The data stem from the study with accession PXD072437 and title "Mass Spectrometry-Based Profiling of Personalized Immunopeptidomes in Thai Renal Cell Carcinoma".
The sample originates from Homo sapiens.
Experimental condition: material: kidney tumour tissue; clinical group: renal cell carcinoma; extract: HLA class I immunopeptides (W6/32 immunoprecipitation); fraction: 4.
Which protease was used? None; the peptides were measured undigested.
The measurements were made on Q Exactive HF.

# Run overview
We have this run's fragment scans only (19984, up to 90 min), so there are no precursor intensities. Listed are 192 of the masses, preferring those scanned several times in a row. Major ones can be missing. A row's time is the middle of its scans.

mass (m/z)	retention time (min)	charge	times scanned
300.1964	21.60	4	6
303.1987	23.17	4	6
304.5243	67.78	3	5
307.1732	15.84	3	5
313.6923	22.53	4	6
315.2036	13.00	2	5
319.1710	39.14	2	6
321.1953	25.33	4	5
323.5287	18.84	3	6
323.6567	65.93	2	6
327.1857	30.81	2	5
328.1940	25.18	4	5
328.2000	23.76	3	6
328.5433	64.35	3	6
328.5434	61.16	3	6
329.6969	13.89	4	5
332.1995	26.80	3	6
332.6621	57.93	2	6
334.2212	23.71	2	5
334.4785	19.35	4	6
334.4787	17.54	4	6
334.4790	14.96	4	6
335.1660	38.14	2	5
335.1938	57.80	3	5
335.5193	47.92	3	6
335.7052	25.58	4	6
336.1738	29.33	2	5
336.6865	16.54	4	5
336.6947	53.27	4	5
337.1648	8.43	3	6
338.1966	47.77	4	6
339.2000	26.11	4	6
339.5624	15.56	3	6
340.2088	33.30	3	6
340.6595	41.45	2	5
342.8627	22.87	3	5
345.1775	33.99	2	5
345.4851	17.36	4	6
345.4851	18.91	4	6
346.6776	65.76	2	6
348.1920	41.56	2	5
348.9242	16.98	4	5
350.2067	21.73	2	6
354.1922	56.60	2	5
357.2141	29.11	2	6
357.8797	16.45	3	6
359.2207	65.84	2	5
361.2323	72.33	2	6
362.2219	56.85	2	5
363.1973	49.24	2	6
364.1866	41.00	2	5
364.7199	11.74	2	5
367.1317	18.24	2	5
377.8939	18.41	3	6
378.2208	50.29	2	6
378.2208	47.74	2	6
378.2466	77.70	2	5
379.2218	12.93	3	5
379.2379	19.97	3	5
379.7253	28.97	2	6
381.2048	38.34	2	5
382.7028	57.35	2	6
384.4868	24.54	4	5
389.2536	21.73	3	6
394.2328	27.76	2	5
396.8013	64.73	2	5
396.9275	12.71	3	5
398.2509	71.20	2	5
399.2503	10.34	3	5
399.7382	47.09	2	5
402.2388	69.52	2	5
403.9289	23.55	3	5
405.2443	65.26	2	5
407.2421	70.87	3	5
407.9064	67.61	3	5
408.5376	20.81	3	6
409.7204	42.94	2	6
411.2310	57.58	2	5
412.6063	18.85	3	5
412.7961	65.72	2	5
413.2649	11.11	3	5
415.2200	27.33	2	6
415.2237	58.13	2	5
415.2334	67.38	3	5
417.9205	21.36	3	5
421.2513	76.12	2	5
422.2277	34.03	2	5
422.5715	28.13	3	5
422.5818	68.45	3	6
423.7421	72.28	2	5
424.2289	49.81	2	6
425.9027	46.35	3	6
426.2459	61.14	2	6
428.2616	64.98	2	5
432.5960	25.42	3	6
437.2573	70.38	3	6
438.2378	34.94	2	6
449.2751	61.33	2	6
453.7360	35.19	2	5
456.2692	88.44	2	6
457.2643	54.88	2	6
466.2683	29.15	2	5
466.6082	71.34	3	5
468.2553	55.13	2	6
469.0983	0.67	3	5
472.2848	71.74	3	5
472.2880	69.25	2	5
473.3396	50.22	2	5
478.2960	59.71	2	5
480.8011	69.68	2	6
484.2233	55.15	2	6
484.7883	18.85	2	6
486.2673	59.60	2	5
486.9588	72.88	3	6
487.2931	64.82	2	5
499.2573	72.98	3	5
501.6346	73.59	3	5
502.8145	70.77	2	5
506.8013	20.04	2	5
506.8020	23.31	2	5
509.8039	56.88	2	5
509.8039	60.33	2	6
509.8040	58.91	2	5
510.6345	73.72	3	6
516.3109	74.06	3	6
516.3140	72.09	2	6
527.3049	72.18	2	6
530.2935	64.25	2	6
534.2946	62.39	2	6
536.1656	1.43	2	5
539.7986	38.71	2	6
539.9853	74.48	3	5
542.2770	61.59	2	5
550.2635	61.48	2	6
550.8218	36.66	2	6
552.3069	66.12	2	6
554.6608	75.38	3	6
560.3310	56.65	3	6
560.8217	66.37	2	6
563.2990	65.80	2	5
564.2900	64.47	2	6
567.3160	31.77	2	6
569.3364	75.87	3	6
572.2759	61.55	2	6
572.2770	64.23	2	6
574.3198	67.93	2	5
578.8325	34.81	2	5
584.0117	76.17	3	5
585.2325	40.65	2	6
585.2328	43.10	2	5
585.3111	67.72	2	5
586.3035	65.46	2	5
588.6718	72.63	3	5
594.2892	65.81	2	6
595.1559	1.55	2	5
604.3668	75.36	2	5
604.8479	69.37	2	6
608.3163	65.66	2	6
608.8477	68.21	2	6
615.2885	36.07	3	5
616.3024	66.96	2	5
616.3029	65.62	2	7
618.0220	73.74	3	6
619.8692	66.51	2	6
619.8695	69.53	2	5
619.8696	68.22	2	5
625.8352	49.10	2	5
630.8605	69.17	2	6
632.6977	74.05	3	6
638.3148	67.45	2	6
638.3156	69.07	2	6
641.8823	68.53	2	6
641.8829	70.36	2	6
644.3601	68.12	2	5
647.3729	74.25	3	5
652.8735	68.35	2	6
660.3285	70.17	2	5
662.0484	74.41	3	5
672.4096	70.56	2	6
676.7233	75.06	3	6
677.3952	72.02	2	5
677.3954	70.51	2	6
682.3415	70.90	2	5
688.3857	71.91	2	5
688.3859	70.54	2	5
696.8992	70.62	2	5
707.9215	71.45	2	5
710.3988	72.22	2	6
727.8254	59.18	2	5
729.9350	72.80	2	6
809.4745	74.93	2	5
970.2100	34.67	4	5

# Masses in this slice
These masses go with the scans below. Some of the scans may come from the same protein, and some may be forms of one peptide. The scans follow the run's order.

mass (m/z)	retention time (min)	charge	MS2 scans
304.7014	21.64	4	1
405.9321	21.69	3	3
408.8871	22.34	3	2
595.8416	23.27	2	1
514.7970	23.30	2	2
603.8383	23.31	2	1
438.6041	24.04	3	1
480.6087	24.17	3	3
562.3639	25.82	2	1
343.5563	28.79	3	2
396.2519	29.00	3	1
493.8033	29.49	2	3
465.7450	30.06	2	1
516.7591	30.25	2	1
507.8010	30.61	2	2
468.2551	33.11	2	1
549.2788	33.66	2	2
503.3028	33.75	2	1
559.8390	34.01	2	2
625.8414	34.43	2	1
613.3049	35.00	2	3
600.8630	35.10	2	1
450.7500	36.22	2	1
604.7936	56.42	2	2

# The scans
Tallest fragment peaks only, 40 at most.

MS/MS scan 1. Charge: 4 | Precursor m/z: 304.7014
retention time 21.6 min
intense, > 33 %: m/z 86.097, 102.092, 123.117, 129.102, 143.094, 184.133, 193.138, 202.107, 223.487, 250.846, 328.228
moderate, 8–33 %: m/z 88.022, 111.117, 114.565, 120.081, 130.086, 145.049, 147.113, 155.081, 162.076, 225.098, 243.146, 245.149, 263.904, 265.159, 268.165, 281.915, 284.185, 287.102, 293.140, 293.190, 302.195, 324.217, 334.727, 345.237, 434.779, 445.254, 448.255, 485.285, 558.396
Sequences that fit: {"KTFALPGIIKK": "high, 90%"}
Peak identities:
147.113: y1
558.396: y5
328.228: y6++
448.255: b4
129.102: y1-H2O
130.086: y1-NH3
86.097: L/I immonium
120.081: F immonium

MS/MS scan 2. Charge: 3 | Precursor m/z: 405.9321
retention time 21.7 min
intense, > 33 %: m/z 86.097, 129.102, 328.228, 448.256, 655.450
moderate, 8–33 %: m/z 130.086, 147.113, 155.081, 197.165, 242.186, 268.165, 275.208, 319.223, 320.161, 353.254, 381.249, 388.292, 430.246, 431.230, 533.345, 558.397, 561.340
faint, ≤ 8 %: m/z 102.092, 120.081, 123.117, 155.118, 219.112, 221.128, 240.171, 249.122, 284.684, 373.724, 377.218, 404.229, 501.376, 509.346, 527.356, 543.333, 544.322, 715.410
Same neutral mass as scan 1, at another charge and at about the same time. Shared peaks include scan 1's b4, y1, y5 and y6++.
Sequences that fit: {"KTFALPGIIKK": "very high, 99%"}
Peak identities:
147.113: y1
275.208: y2
388.292: y3
501.376: y4
558.397: y5
655.450: y6
328.228: y6++
377.218: b3
448.256: b4
561.340: b5
715.410: b7
129.102: y1-H2O
130.086: y1-NH3
430.246: b4-H2O
431.230: b4-NH3
543.333: b5-H2O
533.345: a5
155.081: internal PG
219.112: internal FA
221.128: internal TF-CO
242.186: internal IK
249.122: internal TF
268.165: internal LPG
320.161: internal TFA
381.249: internal LPGI
509.346: internal PGIIK
86.097: L/I immonium
120.081: F immonium

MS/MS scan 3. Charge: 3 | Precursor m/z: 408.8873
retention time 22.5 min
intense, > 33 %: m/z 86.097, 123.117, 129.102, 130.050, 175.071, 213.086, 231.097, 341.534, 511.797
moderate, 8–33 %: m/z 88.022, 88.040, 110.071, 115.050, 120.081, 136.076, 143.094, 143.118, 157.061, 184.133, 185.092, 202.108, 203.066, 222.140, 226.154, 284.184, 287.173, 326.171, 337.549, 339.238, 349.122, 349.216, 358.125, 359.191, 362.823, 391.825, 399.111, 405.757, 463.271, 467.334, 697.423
Sequences that fit: {"DSPDLPKLKPD": "very high, 99%"}
Peak identities:
231.097: y2
359.191: y3
697.423: y6
349.216: y6++
405.757: y7++
463.271: y8++
511.797: y9++
341.534: y9+++
203.066: b2
213.086: y2-H2O
88.040: a1
175.071: a2
185.092: internal SP
226.154: internal PK
326.171: internal PDL
339.238: internal LPK
467.334: internal PKLK
86.097: L/I immonium

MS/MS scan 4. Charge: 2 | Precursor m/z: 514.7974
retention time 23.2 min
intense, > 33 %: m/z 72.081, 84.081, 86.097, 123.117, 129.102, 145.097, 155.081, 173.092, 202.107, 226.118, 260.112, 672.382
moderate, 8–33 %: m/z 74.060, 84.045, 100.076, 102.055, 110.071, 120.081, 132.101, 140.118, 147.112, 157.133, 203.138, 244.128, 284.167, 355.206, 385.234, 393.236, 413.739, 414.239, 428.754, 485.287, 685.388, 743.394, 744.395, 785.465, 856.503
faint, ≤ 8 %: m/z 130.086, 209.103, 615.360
Sequences that fit: {"ATALGFLAHK": "very high, 99%"}
Peak identities:
147.112: y1
284.167: y2
355.206: y3
615.360: y5
672.382: y6
785.465: y7
393.236: y7++
856.503: y8
428.754: y8++
173.092: b2
244.128: b3
129.102: y1-H2O
130.086: y1-NH3
155.081: b2-H2O
226.118: b3-H2O
145.097: a2
209.103: internal AH
74.060: T immonium
84.081: K-NH3 immonium
86.097: L/I immonium
110.071: H immonium
120.081: F immonium

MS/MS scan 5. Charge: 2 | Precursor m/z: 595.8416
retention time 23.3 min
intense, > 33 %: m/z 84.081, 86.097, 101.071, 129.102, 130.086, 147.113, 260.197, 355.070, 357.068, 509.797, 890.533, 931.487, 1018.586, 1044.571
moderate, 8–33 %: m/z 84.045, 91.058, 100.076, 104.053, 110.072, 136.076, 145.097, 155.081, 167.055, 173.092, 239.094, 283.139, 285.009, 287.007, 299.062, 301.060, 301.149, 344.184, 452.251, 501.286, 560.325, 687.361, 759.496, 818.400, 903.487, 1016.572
Sequences that fit: {"ATQMVRMILK": "very high, 99%"}
Peak identities:
147.113: y1
260.197: y2
759.496: y6
890.533: y7
1018.586: y8
509.797: y8++
560.325: y9++
173.092: b2
301.149: b3
687.361: b6
344.184: b6++
818.400: b7
931.487: b8
1044.571: b9
129.102: y1-H2O
130.086: y1-NH3
501.286: y8-NH3++
155.081: b2-H2O
283.139: b3-H2O
145.097: a2
903.487: a8
1016.572: a9
84.045: Q-NH3 immonium
84.081: K-NH3 immonium
86.097: L/I immonium
101.071: Q immonium
104.053: M immonium

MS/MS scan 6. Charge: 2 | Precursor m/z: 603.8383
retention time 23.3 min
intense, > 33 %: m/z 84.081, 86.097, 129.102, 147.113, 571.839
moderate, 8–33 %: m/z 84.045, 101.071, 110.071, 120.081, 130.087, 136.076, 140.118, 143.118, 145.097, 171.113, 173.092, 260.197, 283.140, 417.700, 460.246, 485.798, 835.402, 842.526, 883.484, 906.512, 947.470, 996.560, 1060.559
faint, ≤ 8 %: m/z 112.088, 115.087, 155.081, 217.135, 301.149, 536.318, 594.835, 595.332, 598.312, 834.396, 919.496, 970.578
Against scan 5, this peptide measures about 15.99 Da heavier. Recurring here: scan 5's b2, b3, y1 and y2. Moved by the same mass: that scan's b7 to 834.396, b8 to 947.470, b9 to 1060.559, y7 to 906.512.
Sequences that fit: {"ATQM[Oxidation]VRMILK": "moderate, 75%", "ATQMVRM[Oxidation]ILK": "very low, 20%"}
Peak identities (top candidate):
147.113: y1
260.197: y2
906.512: y7
173.092: b2
301.149: b3
834.396: b7
417.700: b7++
947.470: b8
1060.559: b9
129.102: y1-H2O
130.087: y1-NH3
842.526: y7-CH4SO
970.578: y8-CH4SO
155.081: b2-H2O
283.140: b3-H2O
883.484: b8-CH4SO
996.560: b9-CH4SO
145.097: a2
571.839: precursor-CH4SO++
594.835: precursor-H2O++
595.332: precursor-NH3++
84.045: Q-NH3 immonium
84.081: K-NH3 immonium
86.097: L/I immonium
101.071: Q immonium
112.088: R-NH3 immonium

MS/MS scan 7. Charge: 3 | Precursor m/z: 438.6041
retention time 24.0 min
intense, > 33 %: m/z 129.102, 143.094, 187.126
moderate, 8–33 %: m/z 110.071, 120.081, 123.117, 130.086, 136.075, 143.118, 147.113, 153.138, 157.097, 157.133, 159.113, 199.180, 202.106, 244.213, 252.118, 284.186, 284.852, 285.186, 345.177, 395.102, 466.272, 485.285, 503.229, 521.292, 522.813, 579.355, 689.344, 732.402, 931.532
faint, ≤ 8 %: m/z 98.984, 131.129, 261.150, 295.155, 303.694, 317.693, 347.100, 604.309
Sequences that fit: {"GVIIAKKYFFK": "very high, 99%"}
Peak identities:
147.113: y1
604.309: y4
732.402: y5
931.532: y7
466.272: y7++
522.813: y8++
579.355: y9++
157.097: b2
130.086: y1-NH3
129.102: a2
120.081: F immonium
136.075: Y immonium

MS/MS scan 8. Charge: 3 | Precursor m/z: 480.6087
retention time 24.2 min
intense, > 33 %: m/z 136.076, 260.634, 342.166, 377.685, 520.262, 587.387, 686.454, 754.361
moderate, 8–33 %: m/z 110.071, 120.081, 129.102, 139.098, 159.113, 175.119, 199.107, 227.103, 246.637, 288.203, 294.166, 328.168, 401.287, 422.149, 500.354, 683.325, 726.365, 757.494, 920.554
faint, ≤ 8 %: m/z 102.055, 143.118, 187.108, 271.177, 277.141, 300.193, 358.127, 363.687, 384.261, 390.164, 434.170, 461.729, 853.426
Sequences that fit: {"RHPEYAVSVLLR": "very high, 99%"}
Peak identities:
175.119: y1
288.203: y2
401.287: y3
500.354: y4
587.387: y5
686.454: y6
757.494: y7
920.554: y8
294.166: b2
520.262: b4
260.634: b4++
683.325: b5
342.166: b5++
754.361: b6
377.685: b6++
853.426: b7
271.177: y2-NH3
384.261: y3-NH3
277.141: b2-NH3
187.108: b3-H2O++
461.729: b8-H2O++
726.365: a6
199.107: internal PE-CO
227.103: internal PE
300.193: internal SVL
390.164: internal PEY
102.055: E immonium
110.071: H immonium
136.076: Y immonium

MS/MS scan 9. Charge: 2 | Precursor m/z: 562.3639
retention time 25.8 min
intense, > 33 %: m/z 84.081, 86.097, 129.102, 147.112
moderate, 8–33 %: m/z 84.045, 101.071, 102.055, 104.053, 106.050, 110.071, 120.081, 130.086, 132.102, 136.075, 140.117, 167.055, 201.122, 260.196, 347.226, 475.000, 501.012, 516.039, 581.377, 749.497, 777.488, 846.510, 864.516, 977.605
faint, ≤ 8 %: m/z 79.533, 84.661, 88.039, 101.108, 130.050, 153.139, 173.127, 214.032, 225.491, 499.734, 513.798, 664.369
Sequences that fit: {"RLPLTPVSLK": "high, 90%"}
Peak identities:
147.112: y1
260.196: y2
347.226: y3
581.377: b5
777.488: b7
864.516: b8
977.605: b9
129.102: y1-H2O
130.086: y1-NH3
846.510: b8-H2O
749.497: a7
84.081: K-NH3 immonium
86.097: L/I immonium
101.108: K immonium

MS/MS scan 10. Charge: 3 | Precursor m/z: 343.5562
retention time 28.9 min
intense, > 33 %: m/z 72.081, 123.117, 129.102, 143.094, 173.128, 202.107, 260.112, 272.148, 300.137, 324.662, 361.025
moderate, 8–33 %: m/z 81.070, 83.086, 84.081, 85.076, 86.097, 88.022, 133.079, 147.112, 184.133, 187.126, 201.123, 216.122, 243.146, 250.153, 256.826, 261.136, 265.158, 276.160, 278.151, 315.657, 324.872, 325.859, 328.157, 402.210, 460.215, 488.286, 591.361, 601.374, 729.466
Sequences that fit: {"VTVKLPLMK": "very high, 99%"}
Peak identities:
147.112: y1
278.151: y2
488.286: y4
601.374: y5
729.466: y6
201.123: b2
129.102: y1-H2O
173.128: a2
72.081: V immonium
84.081: K-NH3 immonium
86.097: L/I immonium

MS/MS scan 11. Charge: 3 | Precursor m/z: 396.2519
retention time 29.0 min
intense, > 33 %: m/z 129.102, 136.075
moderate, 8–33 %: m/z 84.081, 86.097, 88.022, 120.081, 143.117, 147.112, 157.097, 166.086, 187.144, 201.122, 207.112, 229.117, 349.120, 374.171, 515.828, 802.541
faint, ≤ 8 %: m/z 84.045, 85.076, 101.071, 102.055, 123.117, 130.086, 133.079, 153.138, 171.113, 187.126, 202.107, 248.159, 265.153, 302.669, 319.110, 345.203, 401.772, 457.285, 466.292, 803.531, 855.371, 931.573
Sequences that fit: {"GVVESLKIITK": "very high, 99%"}
Peak identities:
147.112: y1
248.159: y2
802.541: y7
401.772: y7++
931.573: y8
466.292: y8++
515.828: y9++
157.097: b2
130.086: y1-NH3
457.285: y8-H2O++
129.102: a2
84.045: E-H2O immonium
84.081: K-NH3 immonium
86.097: L/I immonium
102.055: E immonium

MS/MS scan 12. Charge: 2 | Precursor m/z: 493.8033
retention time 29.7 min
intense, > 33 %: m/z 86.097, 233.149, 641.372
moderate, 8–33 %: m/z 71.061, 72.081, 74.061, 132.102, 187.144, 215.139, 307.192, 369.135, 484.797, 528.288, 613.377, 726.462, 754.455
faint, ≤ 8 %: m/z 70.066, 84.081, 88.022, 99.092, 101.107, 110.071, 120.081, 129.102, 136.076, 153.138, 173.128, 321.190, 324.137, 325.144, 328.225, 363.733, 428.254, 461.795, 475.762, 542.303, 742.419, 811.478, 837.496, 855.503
Sequences that fit: {"GIRNSLLTI": "low, 40%", "VARSNILTL": "very low, 35%"}
Peak identities (top candidate):
132.102: y1
233.149: y2
528.288: b5
641.372: b6
321.190: b6++
754.455: b7
855.503: b8
428.254: b8++
215.139: y2-H2O
328.225: y3-H2O
837.496: b8-H2O
613.377: a6
726.462: a7
484.797: precursor-H2O++
74.061: T immonium
86.097: L/I immonium

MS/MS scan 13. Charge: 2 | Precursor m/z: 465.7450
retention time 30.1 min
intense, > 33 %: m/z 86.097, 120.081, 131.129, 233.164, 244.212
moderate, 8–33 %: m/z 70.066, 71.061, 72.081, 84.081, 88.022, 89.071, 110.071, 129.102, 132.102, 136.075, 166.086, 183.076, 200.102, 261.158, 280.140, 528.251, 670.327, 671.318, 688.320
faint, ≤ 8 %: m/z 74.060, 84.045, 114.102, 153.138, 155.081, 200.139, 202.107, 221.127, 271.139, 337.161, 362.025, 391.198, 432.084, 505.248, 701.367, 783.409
Sequences that fit: {"FLAAHGPAF": "very high, 98%"}
Peak identities:
166.086: y1
391.198: y4
528.251: y5
670.327: y7
783.409: y8
261.158: b2
233.164: a2
155.081: internal GP
280.140: internal AAH
337.161: internal AAHG
70.066: P immonium
86.097: L/I immonium
110.071: H immonium
120.081: F immonium

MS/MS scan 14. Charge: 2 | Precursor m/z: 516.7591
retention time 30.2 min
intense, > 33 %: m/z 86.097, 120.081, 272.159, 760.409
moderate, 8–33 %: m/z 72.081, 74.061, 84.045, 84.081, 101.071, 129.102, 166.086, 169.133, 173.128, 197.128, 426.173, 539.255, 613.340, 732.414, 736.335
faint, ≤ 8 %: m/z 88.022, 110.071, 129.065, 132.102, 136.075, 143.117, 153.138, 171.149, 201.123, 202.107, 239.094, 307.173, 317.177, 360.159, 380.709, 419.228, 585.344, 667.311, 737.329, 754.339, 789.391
Sequences that fit: {"SSHNLQSIF": "very high, 99%"}
Peak identities:
166.086: y1
426.173: b4
539.255: b5
667.311: b6
754.339: b7
736.335: b7-H2O
737.329: b7-NH3
84.045: Q-NH3 immonium
86.097: L/I immonium
101.071: Q immonium
110.071: H immonium
120.081: F immonium

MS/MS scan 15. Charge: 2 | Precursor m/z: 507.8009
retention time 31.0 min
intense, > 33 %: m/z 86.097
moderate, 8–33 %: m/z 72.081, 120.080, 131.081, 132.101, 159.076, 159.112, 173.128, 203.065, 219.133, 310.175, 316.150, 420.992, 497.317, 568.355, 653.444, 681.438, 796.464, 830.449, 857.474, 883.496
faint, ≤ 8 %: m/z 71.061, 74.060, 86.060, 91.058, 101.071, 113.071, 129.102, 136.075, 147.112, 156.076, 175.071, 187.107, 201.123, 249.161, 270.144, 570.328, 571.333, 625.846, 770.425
Sequences that fit: {"RVLQAIDSI": "very high, 99%"}
Peak identities:
132.101: y1
219.133: y2
497.317: b4
249.161: b4++
568.355: b5
681.438: b6
796.464: b7
883.496: b8
201.123: y2-H2O
316.150: y3-H2O
653.444: a6
175.071: internal DS-CO
203.065: internal DS
72.081: V immonium
86.097: L/I immonium
101.071: Q immonium

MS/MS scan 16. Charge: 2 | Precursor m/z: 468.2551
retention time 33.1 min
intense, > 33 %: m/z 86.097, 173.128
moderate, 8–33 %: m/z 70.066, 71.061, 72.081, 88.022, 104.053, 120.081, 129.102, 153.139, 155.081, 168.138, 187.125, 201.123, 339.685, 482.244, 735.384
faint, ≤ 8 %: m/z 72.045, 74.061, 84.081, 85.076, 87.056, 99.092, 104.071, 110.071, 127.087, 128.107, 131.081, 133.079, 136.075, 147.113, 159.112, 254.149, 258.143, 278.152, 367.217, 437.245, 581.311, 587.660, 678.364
Sequences that fit: {"SLGPVGFMK": "very high, 99%"}
Peak identities:
147.113: y1
278.152: y2
482.244: y4
581.311: y5
678.364: y6
339.685: y6++
735.384: y7
201.123: b2
258.143: b3
129.102: y1-H2O
173.128: a2
127.087: internal GP-CO
155.081: internal GP
254.149: internal GPV
70.066: P immonium
72.081: V immonium
84.081: K-NH3 immonium
86.097: L/I immonium
104.053: M immonium
120.081: F immonium

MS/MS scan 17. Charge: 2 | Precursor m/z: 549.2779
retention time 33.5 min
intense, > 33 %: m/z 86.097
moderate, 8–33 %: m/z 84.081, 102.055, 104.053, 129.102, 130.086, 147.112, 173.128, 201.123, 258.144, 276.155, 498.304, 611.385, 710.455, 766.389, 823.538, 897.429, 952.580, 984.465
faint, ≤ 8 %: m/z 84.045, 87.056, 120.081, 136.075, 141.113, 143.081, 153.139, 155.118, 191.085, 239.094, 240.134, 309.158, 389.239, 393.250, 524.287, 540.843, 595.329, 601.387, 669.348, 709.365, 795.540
Sequences that fit: {"LSMGNAMFVK": "very high, 99%"}
Peak identities:
147.112: y1
393.250: y3
524.287: y4
595.329: y5
709.365: y6
766.389: y7
897.429: y8
984.465: y9
201.123: b2
129.102: y1-H2O
130.086: y1-NH3
173.128: a2
84.081: K-NH3 immonium
86.097: L/I immonium
87.056: N immonium
104.053: M immonium
120.081: F immonium

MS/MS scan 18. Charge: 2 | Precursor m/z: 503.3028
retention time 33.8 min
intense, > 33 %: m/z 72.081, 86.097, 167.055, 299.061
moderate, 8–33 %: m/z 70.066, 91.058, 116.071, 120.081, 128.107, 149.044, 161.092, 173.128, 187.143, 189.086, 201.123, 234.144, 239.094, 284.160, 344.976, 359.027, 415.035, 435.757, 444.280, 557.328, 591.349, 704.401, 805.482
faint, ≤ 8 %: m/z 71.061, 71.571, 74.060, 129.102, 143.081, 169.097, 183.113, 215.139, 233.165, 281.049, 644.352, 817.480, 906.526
Sequences that fit: {"VTTIFPISK": "very high, 99%"}
Peak identities:
234.144: y2
444.280: y4
591.349: y5
805.482: y7
906.526: y8
201.123: b2
129.102: y1-H2O
183.113: b2-H2O
284.160: b3-H2O
173.128: a2
70.066: P immonium
72.081: V immonium
74.060: T immonium
86.097: L/I immonium
120.081: F immonium

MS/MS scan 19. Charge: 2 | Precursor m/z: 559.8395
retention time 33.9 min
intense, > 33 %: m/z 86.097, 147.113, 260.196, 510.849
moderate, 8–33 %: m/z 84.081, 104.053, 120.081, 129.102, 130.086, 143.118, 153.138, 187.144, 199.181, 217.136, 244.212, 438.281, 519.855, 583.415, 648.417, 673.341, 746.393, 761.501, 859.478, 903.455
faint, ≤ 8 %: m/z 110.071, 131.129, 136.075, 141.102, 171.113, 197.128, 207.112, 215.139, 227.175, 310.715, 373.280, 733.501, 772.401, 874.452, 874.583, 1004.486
Sequences that fit: {"KIFYGHLLK": "low, 60%", "SNLRM[Oxidation]KIIK": "very low, 10%"}
Peak identities (top candidate):
147.113: y1
260.196: y2
373.280: y3
746.393: b6
859.478: b7
129.102: y1-H2O
130.086: y1-NH3
199.181: internal LL-CO
227.175: internal LL
84.081: K-NH3 immonium
86.097: L/I immonium
110.071: H immonium
120.081: F immonium
136.075: Y immonium

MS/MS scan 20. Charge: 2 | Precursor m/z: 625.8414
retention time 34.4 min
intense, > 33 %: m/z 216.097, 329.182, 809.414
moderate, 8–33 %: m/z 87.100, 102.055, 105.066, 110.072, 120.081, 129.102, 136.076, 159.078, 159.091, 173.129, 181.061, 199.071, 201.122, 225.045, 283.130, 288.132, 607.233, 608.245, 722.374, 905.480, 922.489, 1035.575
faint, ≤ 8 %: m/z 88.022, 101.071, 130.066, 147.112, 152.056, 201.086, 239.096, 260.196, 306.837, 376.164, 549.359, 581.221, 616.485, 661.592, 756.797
Sequences that fit: {"SQLLSSNNFLK": "very high, 99%"}
Peak identities:
147.112: y1
260.196: y2
722.374: y6
809.414: y7
922.489: y8
1035.575: y9
216.097: b2
329.182: b3
129.102: y1-H2O
905.480: y8-NH3
199.071: b2-NH3
173.129: internal LS-CO
201.122: internal LS
101.071: Q immonium
120.081: F immonium

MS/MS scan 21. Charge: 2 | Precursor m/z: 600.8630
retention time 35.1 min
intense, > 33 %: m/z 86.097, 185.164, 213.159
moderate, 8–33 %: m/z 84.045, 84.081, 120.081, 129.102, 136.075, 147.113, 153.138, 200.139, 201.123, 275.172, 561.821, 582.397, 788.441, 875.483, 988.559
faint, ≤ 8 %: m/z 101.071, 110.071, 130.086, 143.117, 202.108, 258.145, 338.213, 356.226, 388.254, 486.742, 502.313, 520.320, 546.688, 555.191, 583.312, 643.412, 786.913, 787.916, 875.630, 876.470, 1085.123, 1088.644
Sequences that fit: {"IVISSAELLQK": "very high, 99%"}
Peak identities:
147.113: y1
275.172: y2
388.254: y3
788.441: y7
875.483: y8
988.559: y9
213.159: b2
129.102: y1-H2O
130.086: y1-NH3
258.145: y2-NH3
185.164: a2
201.123: internal IS
84.045: E-H2O immonium
84.081: K-NH3 immonium
86.097: L/I immonium
101.071: Q immonium

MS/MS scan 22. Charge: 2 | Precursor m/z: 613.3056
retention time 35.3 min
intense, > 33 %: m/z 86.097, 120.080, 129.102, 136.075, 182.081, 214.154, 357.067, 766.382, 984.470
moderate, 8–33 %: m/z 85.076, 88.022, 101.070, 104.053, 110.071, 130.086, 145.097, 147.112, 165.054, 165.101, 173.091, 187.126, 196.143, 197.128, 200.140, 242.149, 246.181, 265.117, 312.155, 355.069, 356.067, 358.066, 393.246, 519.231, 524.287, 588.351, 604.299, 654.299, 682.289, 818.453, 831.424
Against scan 17, the neutral mass is about 128.06 Da heavier. Recurring here: scan 17's y1, y3, y4, y7 and y9.
Sequences that fit: {"QLSMGNAMFVK": "very high, 99%"}
Peak identities:
147.112: y1
246.181: y2
393.246: y3
524.287: y4
766.382: y7
984.470: y9
242.149: b2
129.102: y1-H2O
130.086: y1-NH3
312.155: b3-NH3
101.070: a1
214.154: a2
604.299: precursor-H2O++
86.097: L/I immonium
104.053: M immonium
120.080: F immonium

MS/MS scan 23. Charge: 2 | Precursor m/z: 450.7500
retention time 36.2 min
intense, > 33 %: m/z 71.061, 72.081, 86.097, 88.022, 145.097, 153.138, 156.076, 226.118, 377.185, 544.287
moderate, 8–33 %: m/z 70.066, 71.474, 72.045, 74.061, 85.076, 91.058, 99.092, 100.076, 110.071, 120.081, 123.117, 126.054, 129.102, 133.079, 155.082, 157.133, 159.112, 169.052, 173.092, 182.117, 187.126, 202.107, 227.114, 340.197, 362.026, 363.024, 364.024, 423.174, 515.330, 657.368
Compared with scan 4, the neutral mass is about 128.09 Da lighter. Shared peaks include that scan's b2. Shifted by that mass: that scan's y2 to 156.076 (y1 here), y3 to 227.114 (y2 here), y6 to 544.287 (y5 here), y7 to 657.368 (y6 here).
Sequences that fit: {"ATALGFLAH": "very high, 99%"}
Peak identities:
156.076: y1
227.114: y2
340.197: y3
544.287: y5
657.368: y6
173.092: b2
155.082: b2-H2O
226.118: b3-H2O
145.097: a2
74.061: T immonium
86.097: L/I immonium
110.071: H immonium
120.081: F immonium

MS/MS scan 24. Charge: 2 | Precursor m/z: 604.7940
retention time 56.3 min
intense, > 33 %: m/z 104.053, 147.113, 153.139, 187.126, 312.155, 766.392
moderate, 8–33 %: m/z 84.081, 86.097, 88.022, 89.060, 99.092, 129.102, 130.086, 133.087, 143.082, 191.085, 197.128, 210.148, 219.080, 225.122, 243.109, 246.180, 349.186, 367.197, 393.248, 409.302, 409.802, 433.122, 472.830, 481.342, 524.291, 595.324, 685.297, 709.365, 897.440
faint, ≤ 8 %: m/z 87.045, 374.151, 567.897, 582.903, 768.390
Relative to scan 22, this peptide measures about 17.02 Da lighter. Shared peaks include that scan's y1, y2, y3, y4 and y7. Shifted by that mass: that scan's b2 to 225.122.
Sequences that fit: {"[Gln->pyro-Glu]-QLSMGNAMFVK": "very high, 99%"}
Peak identities:
147.113: y1
246.180: y2
393.248: y3
524.291: y4
595.324: y5
709.365: y6
766.392: y7
897.440: y8
225.122: b2
312.155: b3
685.297: b7
129.102: y1-H2O
130.086: y1-NH3
197.128: a2
191.085: internal SM-CO
219.080: internal SM
243.109: internal GNA
374.151: internal MGNA
84.081: K-NH3 immonium
86.097: L/I immonium
104.053: M immonium

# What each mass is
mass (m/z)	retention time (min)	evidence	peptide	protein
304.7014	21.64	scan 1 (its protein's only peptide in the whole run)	KTFALPGIIKK	FCHO2 (rests on one peptide)
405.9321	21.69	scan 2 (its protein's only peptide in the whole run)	KTFALPGIIKK	FCHO2 (rests on one peptide)
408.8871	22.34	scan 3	DSPDLPKLKPD	ALB of Bos taurus, a contaminant
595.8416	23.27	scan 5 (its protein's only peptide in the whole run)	ATQMVRMILK	CCT5 (rests on one peptide)
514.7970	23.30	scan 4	ATALGFLAHK	MAOB
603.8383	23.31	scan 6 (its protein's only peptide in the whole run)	ATQM[Oxidation]VRMILK (site uncertain)	CCT5 (rests on one peptide)
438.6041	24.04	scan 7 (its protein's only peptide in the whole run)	GVIIAKKYFFK	HAVCR1 (rests on one peptide)
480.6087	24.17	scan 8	RHPEYAVSVLLR	ALB of Bos taurus, a contaminant
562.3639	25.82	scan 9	RLPLTPVSLK	OSMR
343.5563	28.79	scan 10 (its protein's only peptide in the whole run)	VTVKLPLMK	POLR1A (rests on one peptide)
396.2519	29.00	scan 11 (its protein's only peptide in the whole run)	GVVESLKIITK	IDH3G (rests on one peptide)
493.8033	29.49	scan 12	GIRNSLLTI (only a guess)	-
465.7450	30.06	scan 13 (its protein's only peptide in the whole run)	FLAAHGPAF	ENPP4 (rests on one peptide)
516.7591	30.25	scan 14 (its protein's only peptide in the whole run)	SSHNLQSIF	MATR3 (rests on one peptide)
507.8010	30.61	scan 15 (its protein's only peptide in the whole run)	RVLQAIDSI	DIP2B (or a close relative) (rests on one peptide)
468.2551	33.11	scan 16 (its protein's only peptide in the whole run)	SLGPVGFMK	CYP3A5 (rests on one peptide)
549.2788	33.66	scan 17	LSMGNAMFVK	SERPINA3
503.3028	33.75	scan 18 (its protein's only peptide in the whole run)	VTTIFPISK	ITPR1 (rests on one peptide)
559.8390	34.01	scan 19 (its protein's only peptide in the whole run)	KIFYGHLLK (uncertain)	GPR82, if the peptide is right (rests on one peptide)
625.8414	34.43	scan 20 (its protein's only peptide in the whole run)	SQLLSSNNFLK	HEATR1 (rests on one peptide)
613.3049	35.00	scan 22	QLSMGNAMFVK	SERPINA3
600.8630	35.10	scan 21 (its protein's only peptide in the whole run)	IVISSAELLQK	RASGRP1 (rests on one peptide)
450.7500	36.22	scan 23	ATALGFLAH	MAOB
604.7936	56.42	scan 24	[Gln->pyro-Glu]-QLSMGNAMFVK	SERPINA3

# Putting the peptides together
- Scans 3 and 8: 2 peptides of Albumin (ALB, P02769, Bos taurus), a common contaminant. These scans cover residues 132-142 and 360-371 of its 607 residues.
- Scans 4 and 23: 2 peptides of Amine oxidase [flavin-containing] B (MAOB, P27338). These scans cover residues 504-513 of its 520 residues.
- Scans 17, 22 and 24: 2 peptides of Alpha-1-antichymotrypsin (SERPINA3, P01011). These scans cover residues 134-144 of its 423 residues.